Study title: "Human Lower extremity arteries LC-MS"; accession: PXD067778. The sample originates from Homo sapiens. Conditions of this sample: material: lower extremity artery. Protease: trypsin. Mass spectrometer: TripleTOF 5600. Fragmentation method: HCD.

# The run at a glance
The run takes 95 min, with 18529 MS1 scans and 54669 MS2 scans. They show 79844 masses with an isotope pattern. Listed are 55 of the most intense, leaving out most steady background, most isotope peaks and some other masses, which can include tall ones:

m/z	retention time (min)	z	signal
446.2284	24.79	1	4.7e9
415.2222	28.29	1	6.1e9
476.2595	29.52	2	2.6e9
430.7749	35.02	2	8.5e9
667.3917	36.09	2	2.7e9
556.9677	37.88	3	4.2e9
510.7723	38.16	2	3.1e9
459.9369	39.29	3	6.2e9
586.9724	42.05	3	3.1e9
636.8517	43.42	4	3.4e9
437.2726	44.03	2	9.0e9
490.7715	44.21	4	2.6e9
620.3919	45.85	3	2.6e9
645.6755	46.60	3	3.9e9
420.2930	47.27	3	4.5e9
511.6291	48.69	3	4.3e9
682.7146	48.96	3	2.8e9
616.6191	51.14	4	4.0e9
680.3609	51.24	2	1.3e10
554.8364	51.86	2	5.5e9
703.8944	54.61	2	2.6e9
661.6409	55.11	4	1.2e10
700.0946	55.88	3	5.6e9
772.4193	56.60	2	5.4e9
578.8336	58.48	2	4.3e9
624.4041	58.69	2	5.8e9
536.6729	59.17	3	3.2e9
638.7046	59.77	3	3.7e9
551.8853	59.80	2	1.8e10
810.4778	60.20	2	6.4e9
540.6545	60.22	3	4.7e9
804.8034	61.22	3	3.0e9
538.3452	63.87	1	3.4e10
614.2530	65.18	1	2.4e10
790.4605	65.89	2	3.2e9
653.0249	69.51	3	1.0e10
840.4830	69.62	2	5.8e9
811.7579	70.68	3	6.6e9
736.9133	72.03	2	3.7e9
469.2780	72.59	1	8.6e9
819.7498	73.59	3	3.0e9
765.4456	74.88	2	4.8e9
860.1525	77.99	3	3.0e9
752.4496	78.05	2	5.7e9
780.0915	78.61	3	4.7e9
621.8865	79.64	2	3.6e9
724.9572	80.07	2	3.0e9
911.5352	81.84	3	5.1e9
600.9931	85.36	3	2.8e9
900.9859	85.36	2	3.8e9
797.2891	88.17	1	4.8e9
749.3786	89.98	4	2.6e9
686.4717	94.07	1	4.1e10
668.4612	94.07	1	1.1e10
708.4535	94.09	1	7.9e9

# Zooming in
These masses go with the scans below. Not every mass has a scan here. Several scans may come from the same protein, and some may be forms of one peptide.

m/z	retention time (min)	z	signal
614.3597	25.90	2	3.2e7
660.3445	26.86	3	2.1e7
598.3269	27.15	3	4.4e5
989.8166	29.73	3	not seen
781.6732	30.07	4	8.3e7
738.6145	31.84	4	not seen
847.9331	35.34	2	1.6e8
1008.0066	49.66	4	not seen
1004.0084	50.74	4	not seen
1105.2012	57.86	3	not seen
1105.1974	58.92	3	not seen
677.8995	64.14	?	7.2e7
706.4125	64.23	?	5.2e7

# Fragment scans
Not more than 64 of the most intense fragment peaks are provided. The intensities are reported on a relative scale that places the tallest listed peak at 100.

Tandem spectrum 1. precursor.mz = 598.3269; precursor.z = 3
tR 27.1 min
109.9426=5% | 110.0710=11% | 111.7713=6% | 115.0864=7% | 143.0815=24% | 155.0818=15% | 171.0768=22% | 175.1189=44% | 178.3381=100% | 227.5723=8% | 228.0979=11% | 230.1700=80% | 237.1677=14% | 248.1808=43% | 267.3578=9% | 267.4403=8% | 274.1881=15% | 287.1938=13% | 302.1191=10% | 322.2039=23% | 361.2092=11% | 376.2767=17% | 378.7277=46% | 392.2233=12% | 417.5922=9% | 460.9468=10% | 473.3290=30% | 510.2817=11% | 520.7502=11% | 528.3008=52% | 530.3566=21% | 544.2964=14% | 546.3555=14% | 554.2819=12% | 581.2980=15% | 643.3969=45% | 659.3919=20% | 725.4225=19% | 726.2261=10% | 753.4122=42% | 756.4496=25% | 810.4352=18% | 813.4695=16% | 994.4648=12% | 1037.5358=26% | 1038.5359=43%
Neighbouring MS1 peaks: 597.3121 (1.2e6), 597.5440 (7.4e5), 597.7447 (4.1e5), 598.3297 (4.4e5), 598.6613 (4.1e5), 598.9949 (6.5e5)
Candidates, best first:
* (+229.16)-GPSGPQGP(+15.99)GGP(+15.99)P(+15.99)GPK(+229.16) (75%)
Peak labels: {"y1": 376.2767, "y2": 473.3290, "y2^2": 237.1677, "y3": 530.3566, "y4": 643.3969, "y4^2": 322.2039, "y5": 756.4496, "y5^2": 378.7277, "y6": 813.4695, "b1": 287.1938, "b4": 528.3008, "b6": 753.4122, "b7": 810.4352, "b10": 1037.5358, "a6": 725.4225, "internal GP(+15.99)G": 228.0979, "whole tag": 230.1700}

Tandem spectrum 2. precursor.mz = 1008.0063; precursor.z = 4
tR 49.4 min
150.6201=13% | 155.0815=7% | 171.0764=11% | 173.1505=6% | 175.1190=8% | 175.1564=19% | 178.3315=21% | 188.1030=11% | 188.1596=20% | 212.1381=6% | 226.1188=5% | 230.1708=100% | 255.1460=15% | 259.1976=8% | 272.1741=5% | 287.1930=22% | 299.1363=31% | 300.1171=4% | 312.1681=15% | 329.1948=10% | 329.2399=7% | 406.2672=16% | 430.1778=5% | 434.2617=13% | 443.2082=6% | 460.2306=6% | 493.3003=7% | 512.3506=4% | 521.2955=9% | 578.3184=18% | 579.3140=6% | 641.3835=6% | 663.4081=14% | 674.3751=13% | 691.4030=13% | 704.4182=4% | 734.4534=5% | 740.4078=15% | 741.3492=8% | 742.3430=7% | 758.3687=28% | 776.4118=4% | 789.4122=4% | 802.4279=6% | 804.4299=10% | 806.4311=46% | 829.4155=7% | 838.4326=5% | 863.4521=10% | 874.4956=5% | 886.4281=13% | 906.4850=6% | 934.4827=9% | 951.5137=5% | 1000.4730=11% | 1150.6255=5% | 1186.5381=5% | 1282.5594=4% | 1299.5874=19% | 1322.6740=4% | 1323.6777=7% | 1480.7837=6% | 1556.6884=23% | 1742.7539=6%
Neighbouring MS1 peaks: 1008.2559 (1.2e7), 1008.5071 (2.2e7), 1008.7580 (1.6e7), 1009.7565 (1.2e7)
Candidates, best first: not identified

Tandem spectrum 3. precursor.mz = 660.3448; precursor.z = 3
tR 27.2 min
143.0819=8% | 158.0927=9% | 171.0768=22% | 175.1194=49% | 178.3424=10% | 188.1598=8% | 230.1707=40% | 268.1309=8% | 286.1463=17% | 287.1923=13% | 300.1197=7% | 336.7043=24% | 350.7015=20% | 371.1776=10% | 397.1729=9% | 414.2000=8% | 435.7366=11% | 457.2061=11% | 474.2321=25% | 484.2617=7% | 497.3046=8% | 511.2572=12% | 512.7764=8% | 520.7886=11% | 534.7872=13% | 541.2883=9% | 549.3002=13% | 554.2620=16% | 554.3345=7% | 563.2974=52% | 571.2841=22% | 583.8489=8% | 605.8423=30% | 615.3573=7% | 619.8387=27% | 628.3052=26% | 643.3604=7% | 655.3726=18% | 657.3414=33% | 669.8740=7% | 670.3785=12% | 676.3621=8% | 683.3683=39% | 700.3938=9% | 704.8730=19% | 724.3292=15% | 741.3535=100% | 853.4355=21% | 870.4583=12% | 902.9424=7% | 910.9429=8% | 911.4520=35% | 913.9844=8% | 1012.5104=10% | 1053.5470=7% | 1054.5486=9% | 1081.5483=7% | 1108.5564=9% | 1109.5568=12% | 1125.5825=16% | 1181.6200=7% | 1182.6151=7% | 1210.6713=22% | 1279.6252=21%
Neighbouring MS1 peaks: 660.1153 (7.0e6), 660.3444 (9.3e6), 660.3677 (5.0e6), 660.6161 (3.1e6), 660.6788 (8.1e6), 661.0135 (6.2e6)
Candidates, best first:
* (+229.16)-GARGEP(+15.99)GPTGLP(+15.99)GPP(+15.99)GER (75%)
Peak labels: {"y1": 175.1194, "y4": 474.2321, "y5": 571.2841, "y5^2": 286.1463, "y6": 628.3052, "y7": 741.3535, "y7^2": 371.1776, "y9": 911.4520, "y10": 1012.5104, "y11": 1109.5568, "y13": 1279.6252, "b1": 287.1923, "b5": 700.3938, "b5^2": 350.7015, "b7": 870.4583, "b7^2": 435.7366, "b8^2": 484.2617, "b9^2": 534.7872, "b10": 1125.5825, "b10^2": 563.2974, "b11^2": 619.8387, "b12^2": 676.3621, "b13^2": 704.8730, "y1-NH3": 158.0927, "y4-NH3": 457.2061, "y5-NH3": 554.2620, "y7-NH3": 724.3292, "b3-NH3": 497.3046, "b5-NH3": 683.3683, "b7-NH3": 853.4355, "b10-NH3": 1108.5564, "internal P(+15.99)G-CO": 143.0819, "internal P(+15.99)G": 171.0768, "internal P(+15.99)GP": 268.1309, "internal GEP(+15.99)": 300.1197, "internal EP(+15.99)GP": 397.1729, "whole tag": 230.1707}

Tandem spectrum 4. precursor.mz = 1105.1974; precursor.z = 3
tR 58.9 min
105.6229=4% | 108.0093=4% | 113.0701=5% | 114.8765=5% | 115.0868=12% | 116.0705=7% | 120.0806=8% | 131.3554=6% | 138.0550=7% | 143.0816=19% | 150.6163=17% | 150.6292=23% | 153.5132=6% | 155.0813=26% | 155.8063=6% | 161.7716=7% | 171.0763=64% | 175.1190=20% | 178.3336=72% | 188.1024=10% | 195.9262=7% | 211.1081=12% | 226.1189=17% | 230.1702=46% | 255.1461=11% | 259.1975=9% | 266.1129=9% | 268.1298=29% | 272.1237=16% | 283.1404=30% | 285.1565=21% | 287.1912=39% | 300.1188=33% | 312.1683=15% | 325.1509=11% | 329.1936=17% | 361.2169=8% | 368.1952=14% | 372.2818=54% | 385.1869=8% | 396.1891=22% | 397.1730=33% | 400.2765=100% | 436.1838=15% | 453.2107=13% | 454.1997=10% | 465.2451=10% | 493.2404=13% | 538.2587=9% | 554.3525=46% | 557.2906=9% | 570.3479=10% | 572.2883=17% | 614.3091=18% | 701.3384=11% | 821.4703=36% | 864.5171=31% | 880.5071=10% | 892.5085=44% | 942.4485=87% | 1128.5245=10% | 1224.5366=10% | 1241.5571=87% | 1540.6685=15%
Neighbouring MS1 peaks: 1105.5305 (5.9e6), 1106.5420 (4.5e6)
Candidates, best first:
* (+229.16)-GLPGPP(+15.99)GAP(+15.99)GPQGFQGPP(+15.99)GEP(+15.99)GEP(+15.99)GASGPMGPR (30%)
* (+229.16)-GLP(+15.99)GPPGAP(+15.99)GPQGFQGPP(+15.99)GEP(+15.99)GEP(+15.99)GASGPMGPR (5%)
Too few site-determining ions to place the modification firmly.
Peak labels (first sequence): {"y1": 175.1190, "y3": 329.1936, "y5": 557.2906, "y6": 614.3091, "y7": 701.3384, "y10": 942.4485, "y13": 1241.5571, "y16": 1540.6685, "b1": 287.1912, "b2": 400.2765, "b4": 554.3525, "b7": 821.4703, "b8": 892.5085, "y2-NH3": 255.1461, "y3-NH3": 312.1683, "y13-NH3": 1224.5366, "a1": 259.1975, "a2": 372.2818, "a8": 864.5171, "internal P(+15.99)G-CO": 143.0816, "internal PG": 155.0813, "internal P(+15.99)G": 171.0763, "internal PP(+15.99)": 211.1081, "internal PQ": 226.1189, "internal GPP(+15.99)": 268.1298, "internal GPQ": 283.1404, "internal P(+15.99)GE": 300.1188, "internal GPP(+15.99)G": 325.1509, "internal P(+15.99)GPQ": 396.1891, "internal PP(+15.99)GE": 397.1730, "internal P(+15.99)GPQG": 453.2107, "internal PGPP(+15.99)GA": 493.2404, "F immonium": 120.0806, "whole tag": 230.1702}

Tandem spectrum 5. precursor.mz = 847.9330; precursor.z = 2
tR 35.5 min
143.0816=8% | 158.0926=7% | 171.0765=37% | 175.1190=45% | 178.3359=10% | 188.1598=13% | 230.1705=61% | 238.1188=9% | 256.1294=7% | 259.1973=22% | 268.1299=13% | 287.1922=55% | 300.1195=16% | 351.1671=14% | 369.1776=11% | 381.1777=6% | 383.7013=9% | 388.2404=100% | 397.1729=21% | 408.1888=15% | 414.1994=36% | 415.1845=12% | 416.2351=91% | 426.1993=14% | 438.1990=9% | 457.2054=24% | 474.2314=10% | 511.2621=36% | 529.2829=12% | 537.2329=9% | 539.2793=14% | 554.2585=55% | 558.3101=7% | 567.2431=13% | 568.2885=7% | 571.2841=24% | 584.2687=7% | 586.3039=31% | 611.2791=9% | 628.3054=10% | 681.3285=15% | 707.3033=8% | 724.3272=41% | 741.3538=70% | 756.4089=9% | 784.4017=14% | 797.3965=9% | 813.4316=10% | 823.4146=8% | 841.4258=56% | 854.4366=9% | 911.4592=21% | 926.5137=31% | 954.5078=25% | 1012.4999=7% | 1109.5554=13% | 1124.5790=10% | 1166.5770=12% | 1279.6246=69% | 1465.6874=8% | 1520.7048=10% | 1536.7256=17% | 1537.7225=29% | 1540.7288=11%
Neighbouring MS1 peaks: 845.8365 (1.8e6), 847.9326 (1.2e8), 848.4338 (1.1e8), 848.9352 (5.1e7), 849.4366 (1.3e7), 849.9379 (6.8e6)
Candidates, best first:
* (+229.16)-GEP(+15.99)GPTGLP(+15.99)GPP(+15.99)GER (75%)
Peak labels: {"y1": 175.1190, "y4": 474.2314, "y5": 571.2841, "y6": 628.3054, "y7": 741.3538, "y8": 854.4366, "y9": 911.4592, "y10": 1012.4999, "y11": 1109.5554, "y12": 1166.5770, "y13": 1279.6246, "b1": 287.1922, "b2": 416.2351, "b3": 529.2829, "b4": 586.3039, "b6": 784.4017, "b7": 841.4258, "b8": 954.5078, "b10": 1124.5790, "y1-NH3": 158.0926, "y4-NH3": 457.2054, "y5-NH3": 554.2585, "y6-NH3": 611.2791, "y7-NH3": 724.3272, "b4-H2O": 568.2885, "b7-H2O": 823.4146, "a1": 259.1973, "a2": 388.2404, "a4": 558.3101, "a6": 756.4089, "a7": 813.4316, "a8": 926.5137, "internal P(+15.99)G-CO": 143.0816, "internal P(+15.99)G": 171.0765, "internal GPT-H2O": 238.1188, "internal GPT": 256.1294, "internal P(+15.99)GP": 268.1299, "internal EP(+15.99)G": 300.1195, "internal P(+15.99)GPT": 369.1776, "internal P(+15.99)GPP(+15.99)": 381.1777, "internal EP(+15.99)GP": 397.1729, "internal P(+15.99)GPTG": 426.1993, "internal P(+15.99)GPP(+15.99)G": 438.1990, "internal P(+15.99)GPTGL": 539.2793, "internal P(+15.99)GPP(+15.99)GE": 567.2431, "whole tag": 230.1705}

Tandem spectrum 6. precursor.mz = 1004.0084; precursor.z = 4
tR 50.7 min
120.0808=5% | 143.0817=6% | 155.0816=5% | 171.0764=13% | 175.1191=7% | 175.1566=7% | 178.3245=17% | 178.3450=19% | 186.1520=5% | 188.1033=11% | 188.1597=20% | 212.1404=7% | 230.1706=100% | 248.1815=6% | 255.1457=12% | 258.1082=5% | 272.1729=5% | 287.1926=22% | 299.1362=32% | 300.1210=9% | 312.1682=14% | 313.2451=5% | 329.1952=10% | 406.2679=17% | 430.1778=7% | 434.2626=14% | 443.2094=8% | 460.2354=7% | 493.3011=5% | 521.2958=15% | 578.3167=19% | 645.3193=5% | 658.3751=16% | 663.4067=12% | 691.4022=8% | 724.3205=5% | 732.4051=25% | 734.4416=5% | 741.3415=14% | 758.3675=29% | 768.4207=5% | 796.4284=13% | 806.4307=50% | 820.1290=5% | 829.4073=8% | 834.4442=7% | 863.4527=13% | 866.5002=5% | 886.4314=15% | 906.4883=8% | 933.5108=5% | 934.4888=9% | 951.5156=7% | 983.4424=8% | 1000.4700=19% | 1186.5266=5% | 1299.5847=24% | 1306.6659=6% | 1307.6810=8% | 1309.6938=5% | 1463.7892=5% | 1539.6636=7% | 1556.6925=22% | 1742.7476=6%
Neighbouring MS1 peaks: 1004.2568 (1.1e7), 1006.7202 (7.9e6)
Candidates, best first:
* (+229.16)-GFSGLDGAK(+229.16)GDAGPAGPK(+229.16)GEP(+15.99)GSP(+15.99)GENGAP(+15.99)GQMGPR (70%)
Peak labels: {"y1": 175.1191, "y2": 272.1729, "y3": 329.1952, "y4": 460.2354, "y6": 645.3193, "y7": 758.3675, "y8": 829.4073, "y9": 886.4314, "y10": 1000.4700, "y12": 1186.5266, "y13": 1299.5847, "y16": 1556.6925, "y18": 1742.7476, "b1": 287.1926, "b2": 434.2626, "b3": 521.2958, "b4": 578.3167, "b5": 691.4022, "b6": 806.4307, "b7": 863.4527, "b8": 934.4888, "b11": 1463.7892, "b11^2": 732.4051, "b13^2": 796.4284, "y2-NH3": 255.1457, "y3-NH3": 312.1682, "y4-NH3": 443.2094, "y7-NH3": 741.3415, "y10-NH3": 983.4424, "y16-NH3": 1539.6636, "a2": 406.2679, "a3": 493.3011, "a5": 663.4067, "a8": 906.4883, "internal P(+15.99)G-CO": 143.0817, "internal GP": 155.0816, "internal P(+15.99)G": 171.0764, "internal P(+15.99)GS": 258.1082, "internal P(+15.99)GQ": 299.1362, "internal GEP(+15.99)": 300.1210, "internal P(+15.99)GQM": 430.1778, "F immonium": 120.0808, "whole tag": 230.1706}

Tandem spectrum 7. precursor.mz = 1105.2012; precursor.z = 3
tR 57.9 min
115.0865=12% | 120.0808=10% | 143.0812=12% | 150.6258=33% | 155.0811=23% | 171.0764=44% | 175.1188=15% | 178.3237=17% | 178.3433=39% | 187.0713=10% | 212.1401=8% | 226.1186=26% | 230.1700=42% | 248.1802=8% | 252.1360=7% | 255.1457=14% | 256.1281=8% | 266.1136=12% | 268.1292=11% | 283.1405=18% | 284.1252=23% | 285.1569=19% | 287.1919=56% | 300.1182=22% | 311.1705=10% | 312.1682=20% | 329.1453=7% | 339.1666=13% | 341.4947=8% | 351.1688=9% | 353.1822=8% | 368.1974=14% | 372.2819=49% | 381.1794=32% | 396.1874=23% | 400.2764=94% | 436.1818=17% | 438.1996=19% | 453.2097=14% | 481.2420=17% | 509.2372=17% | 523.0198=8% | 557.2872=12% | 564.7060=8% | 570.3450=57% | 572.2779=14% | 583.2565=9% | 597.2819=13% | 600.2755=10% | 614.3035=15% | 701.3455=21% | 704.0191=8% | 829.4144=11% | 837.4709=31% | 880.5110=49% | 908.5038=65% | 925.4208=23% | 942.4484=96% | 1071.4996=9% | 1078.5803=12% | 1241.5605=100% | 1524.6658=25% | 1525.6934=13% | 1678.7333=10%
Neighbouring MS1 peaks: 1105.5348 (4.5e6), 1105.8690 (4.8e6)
Candidates, best first:
* (+229.16)-GLP(+15.99)GPP(+15.99)GAP(+15.99)GPQGFQGPPGEP(+15.99)GEP(+15.99)GASGPMGPR (70%)
Peak labels: {"y1": 175.1188, "y5": 557.2872, "y6": 614.3035, "y7": 701.3455, "y7^2": 351.1688, "y9": 829.4144, "y10": 942.4484, "y11": 1071.4996, "y13": 1241.5605, "y16": 1524.6658, "y18": 1678.7333, "b1": 287.1919, "b2": 400.2764, "b4": 570.3450, "b7": 837.4709, "b8": 908.5038, "b10": 1078.5803, "y2-NH3": 255.1457, "y3-NH3": 312.1682, "y6-NH3": 597.2819, "y10-NH3": 925.4208, "a2": 372.2819, "a8": 880.5110, "internal P(+15.99)G-CO": 143.0812, "internal GP": 155.0811, "internal P(+15.99)G": 171.0764, "internal GE": 187.0713, "internal PQ": 226.1186, "internal GPP": 252.1360, "internal PGE-H2O": 266.1136, "internal P(+15.99)GP": 268.1292, "internal GPQ": 283.1405, "internal PGE": 284.1252, "internal GEP(+15.99)": 300.1182, "internal P(+15.99)GAS": 329.1453, "internal PP(+15.99)GA": 339.1666, "internal P(+15.99)GPP(+15.99)": 381.1794, "internal P(+15.99)GPQ": 396.1874, "internal P(+15.99)GPP(+15.99)G": 438.1996, "internal P(+15.99)GPQG": 453.2097, "internal P(+15.99)GPP(+15.99)GA": 509.2372, "internal P(+15.99)GPQGF": 600.2755, "F immonium": 120.0808, "whole tag": 230.1700}

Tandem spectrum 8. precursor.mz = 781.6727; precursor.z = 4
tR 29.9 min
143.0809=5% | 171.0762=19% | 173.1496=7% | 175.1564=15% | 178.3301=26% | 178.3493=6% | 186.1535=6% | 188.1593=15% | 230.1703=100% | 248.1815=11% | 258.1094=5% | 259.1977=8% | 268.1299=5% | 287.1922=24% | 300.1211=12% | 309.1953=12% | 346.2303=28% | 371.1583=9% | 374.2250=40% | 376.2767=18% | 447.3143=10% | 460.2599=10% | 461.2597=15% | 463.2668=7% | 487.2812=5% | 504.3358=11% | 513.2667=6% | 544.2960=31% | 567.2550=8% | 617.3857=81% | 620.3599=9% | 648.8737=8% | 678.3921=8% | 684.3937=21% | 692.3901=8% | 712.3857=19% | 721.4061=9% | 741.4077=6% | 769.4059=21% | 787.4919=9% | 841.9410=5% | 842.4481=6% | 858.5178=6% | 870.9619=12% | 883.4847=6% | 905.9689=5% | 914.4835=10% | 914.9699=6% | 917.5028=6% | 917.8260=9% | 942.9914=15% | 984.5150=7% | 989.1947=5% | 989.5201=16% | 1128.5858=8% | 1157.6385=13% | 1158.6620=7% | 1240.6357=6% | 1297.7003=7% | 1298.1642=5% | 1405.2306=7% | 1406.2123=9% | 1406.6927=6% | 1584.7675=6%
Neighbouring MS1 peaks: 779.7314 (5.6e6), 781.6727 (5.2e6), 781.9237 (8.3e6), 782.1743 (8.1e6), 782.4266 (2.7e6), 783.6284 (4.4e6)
Candidates, best first:
* (+229.16)-GSP(+15.99)GPAGP(+15.99)K(+229.16)GSP(+15.99)GEAGRP(+15.99)GEAGLP(+15.99)GAK(+229.16) (75%)
Peak labels: {"y1": 376.2767, "y2": 447.3143, "y3": 504.3358, "y4": 617.3857, "y4^2": 309.1953, "y6": 787.4919, "y7": 858.5178, "y10": 1157.6385, "y13^2": 721.4061, "y16^2": 870.9619, "y17^2": 914.4835, "y18^2": 942.9914, "y25^3": 917.5028, "b1": 287.1922, "b2": 374.2250, "b4": 544.2960, "b6": 712.3857, "b7": 769.4059, "b9^2": 620.3599, "b10^2": 648.8737, "b11^2": 692.3901, "b14^2": 841.9410, "b16^2": 905.9689, "a1": 259.1977, "a2": 346.2303, "a6": 684.3937, "a7": 741.4077, "internal P(+15.99)G-CO": 143.0809, "internal P(+15.99)G": 171.0762, "internal SP(+15.99)G": 258.1094, "internal P(+15.99)GP": 268.1299, "internal P(+15.99)GE": 300.1211, "internal P(+15.99)GEA": 371.1583, "whole tag": 230.1703, "b14^2 M+1": 842.4481}

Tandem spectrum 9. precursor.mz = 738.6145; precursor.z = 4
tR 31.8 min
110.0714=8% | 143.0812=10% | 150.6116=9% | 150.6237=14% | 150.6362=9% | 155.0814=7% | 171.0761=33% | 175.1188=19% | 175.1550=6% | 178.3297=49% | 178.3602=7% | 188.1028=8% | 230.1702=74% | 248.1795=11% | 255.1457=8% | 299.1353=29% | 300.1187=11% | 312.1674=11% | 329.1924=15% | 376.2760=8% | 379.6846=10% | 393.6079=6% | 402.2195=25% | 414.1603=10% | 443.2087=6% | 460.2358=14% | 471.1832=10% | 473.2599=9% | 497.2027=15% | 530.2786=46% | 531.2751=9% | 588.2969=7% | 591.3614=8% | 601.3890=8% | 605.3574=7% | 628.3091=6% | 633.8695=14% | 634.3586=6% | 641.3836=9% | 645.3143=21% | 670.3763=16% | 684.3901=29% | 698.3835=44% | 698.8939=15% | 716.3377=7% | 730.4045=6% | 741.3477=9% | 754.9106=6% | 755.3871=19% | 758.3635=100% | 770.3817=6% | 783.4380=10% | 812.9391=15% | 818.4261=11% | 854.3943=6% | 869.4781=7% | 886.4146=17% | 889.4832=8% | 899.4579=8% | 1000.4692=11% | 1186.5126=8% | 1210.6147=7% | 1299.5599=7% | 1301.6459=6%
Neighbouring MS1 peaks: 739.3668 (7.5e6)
Candidates, best first:
* (+229.16)-GDAGPAGPK(+229.16)GEP(+15.99)GSP(+15.99)GENGAP(+15.99)GQMGPR (90%)
Peak labels: {"y1": 175.1188, "y3": 329.1924, "y4": 460.2358, "y5": 588.2969, "y6": 645.3143, "y7": 758.3635, "y7^2": 379.6846, "y9": 886.4146, "y10": 1000.4692, "y12": 1186.5126, "y13": 1299.5599, "b2": 402.2195, "b3": 473.2599, "b4": 530.2786, "b7": 755.3871, "b9^2": 605.3574, "b10^2": 633.8695, "b11^2": 698.3835, "b12^2": 754.9106, "y2-NH3": 255.1457, "y3-NH3": 312.1674, "y4-NH3": 443.2087, "y7-NH3": 741.3477, "b14-NH3^2": 818.4261, "internal P(+15.99)G-CO": 143.0812, "internal GP": 155.0814, "internal P(+15.99)G": 171.0761, "internal P(+15.99)GQ": 299.1353, "internal GEP(+15.99)": 300.1187, "internal P(+15.99)GEN": 414.1603, "internal P(+15.99)GENG": 471.1832, "internal PK(+229.16)GE": 641.3836, "whole tag": 230.1702}

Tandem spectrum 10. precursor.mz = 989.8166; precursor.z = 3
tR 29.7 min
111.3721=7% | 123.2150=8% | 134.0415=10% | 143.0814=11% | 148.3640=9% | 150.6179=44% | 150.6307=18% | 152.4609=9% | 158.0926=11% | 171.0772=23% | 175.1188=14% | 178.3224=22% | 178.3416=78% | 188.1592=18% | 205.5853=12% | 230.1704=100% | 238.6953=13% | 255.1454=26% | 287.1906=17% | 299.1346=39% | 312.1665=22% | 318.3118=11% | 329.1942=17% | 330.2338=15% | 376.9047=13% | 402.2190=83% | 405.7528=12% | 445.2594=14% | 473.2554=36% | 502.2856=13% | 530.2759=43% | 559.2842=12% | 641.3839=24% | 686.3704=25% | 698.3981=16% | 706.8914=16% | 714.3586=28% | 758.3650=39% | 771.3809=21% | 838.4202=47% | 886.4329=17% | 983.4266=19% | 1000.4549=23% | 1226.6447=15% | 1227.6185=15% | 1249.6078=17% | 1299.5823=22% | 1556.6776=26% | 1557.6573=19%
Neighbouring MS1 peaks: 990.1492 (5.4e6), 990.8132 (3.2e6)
Against scan 9, the neutral mass is about 16.00 Da heavier. Recurring here: that scan's b3, b4, y1, y3, y7, y9, y10 and y13. Shifted by that mass: scan 9's b7 to 771.3809.
Candidates, best first:
* (+229.16)-GDAGP(+15.99)AGPK(+229.16)GEP(+15.99)GSP(+15.99)GENGAP(+15.99)GQMGPR (70%)
Peak labels: {"y1": 175.1188, "y3": 329.1942, "y7": 758.3650, "y9": 886.4329, "y10": 1000.4549, "y13": 1299.5823, "y16": 1556.6776, "b1": 287.1906, "b2": 402.2190, "b3": 473.2554, "b4": 530.2759, "b6": 714.3586, "b7": 771.3809, "y1-NH3": 158.0926, "y2-NH3": 255.1454, "y3-NH3": 312.1665, "y10-NH3": 983.4266, "a3": 445.2594, "a4": 502.2856, "a6": 686.3704, "internal GP(+15.99)-CO": 143.0814, "internal GP(+15.99)": 171.0772, "internal P(+15.99)GQ": 299.1346, "internal PK(+229.16)GE": 641.3839, "whole tag": 230.1704}

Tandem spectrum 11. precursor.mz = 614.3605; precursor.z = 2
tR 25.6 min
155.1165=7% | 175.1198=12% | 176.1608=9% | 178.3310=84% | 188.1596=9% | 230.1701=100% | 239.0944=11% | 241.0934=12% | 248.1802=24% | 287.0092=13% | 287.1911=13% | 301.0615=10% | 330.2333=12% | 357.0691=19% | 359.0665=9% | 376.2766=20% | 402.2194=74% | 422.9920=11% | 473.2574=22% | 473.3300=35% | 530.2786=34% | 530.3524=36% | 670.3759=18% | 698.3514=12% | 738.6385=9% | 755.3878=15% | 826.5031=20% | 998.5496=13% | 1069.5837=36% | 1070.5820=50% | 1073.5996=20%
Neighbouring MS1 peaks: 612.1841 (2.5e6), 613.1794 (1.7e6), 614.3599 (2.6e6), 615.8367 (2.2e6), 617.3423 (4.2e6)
Compared with scan 9, this peptide measures about 1723.72 Da lighter. Shared peaks include scan 9's b2, b3, b4 and b7.
Candidates, best first:
* (+229.16)-GDAGPAGPK(+229.16) (99%)
Peak labels: {"y1": 376.2766, "y2": 473.3300, "y3": 530.3524, "y7": 826.5031, "b1": 287.1911, "b2": 402.2194, "b3": 473.2574, "b4": 530.2786, "b7": 755.3878, "whole tag": 230.1701}

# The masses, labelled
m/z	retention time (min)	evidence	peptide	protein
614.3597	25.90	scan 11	(+229.16)-GDAGPAGPK(+229.16)	COL1A1
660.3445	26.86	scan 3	(+229.16)-GARGEP(+15.99)GPTGLP(+15.99)GPP(+15.99)GER (uncertain)	COL1A1, if the peptide is right
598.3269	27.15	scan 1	(+229.16)-GPSGPQGP(+15.99)GGP(+15.99)P(+15.99)GPK(+229.16) (uncertain)	COL1A1, if the peptide is right
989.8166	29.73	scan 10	(+229.16)-GDAGP(+15.99)AGPK(+229.16)GEP(+15.99)GSP(+15.99)GENGAP(+15.99)GQMGPR (uncertain)	COL1A1, if the peptide is right
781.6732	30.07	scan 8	(+229.16)-GSP(+15.99)GPAGP(+15.99)K(+229.16)GSP(+15.99)GEAGRP(+15.99)GEAGLP(+15.99)GAK(+229.16) (uncertain)	COL1A1, if the peptide is right
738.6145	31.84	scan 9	(+229.16)-GDAGPAGPK(+229.16)GEP(+15.99)GSP(+15.99)GENGAP(+15.99)GQMGPR	COL1A1
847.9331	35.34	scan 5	(+229.16)-GEP(+15.99)GPTGLP(+15.99)GPP(+15.99)GER (uncertain)	COL1A1, if the peptide is right
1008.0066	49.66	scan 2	not assigned	-
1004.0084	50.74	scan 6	(+229.16)-GFSGLDGAK(+229.16)GDAGPAGPK(+229.16)GEP(+15.99)GSP(+15.99)GENGAP(+15.99)GQMGPR (uncertain)	COL1A1, if the peptide is right
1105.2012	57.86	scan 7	(+229.16)-GLP(+15.99)GPP(+15.99)GAP(+15.99)GPQGFQGPPGEP(+15.99)GEP(+15.99)GASGPMGPR (uncertain)	COL1A1, if the peptide is right
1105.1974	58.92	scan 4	(+229.16)-GLPGPP(+15.99)GAP(+15.99)GPQGFQGPP(+15.99)GEP(+15.99)GEP(+15.99)GASGPMGPR (only a guess)	COL1A1, if the peptide is right
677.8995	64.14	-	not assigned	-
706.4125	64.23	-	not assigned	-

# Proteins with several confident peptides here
- Scans 9 and 11: 2 peptides of Collagen alpha-1(I) chain (COL1A1, P02452). These scans cover residues 278-304 of its 1464 residues. Scans 1, 3, 4, 5, 6, 7, 8 and 10 may belong here too.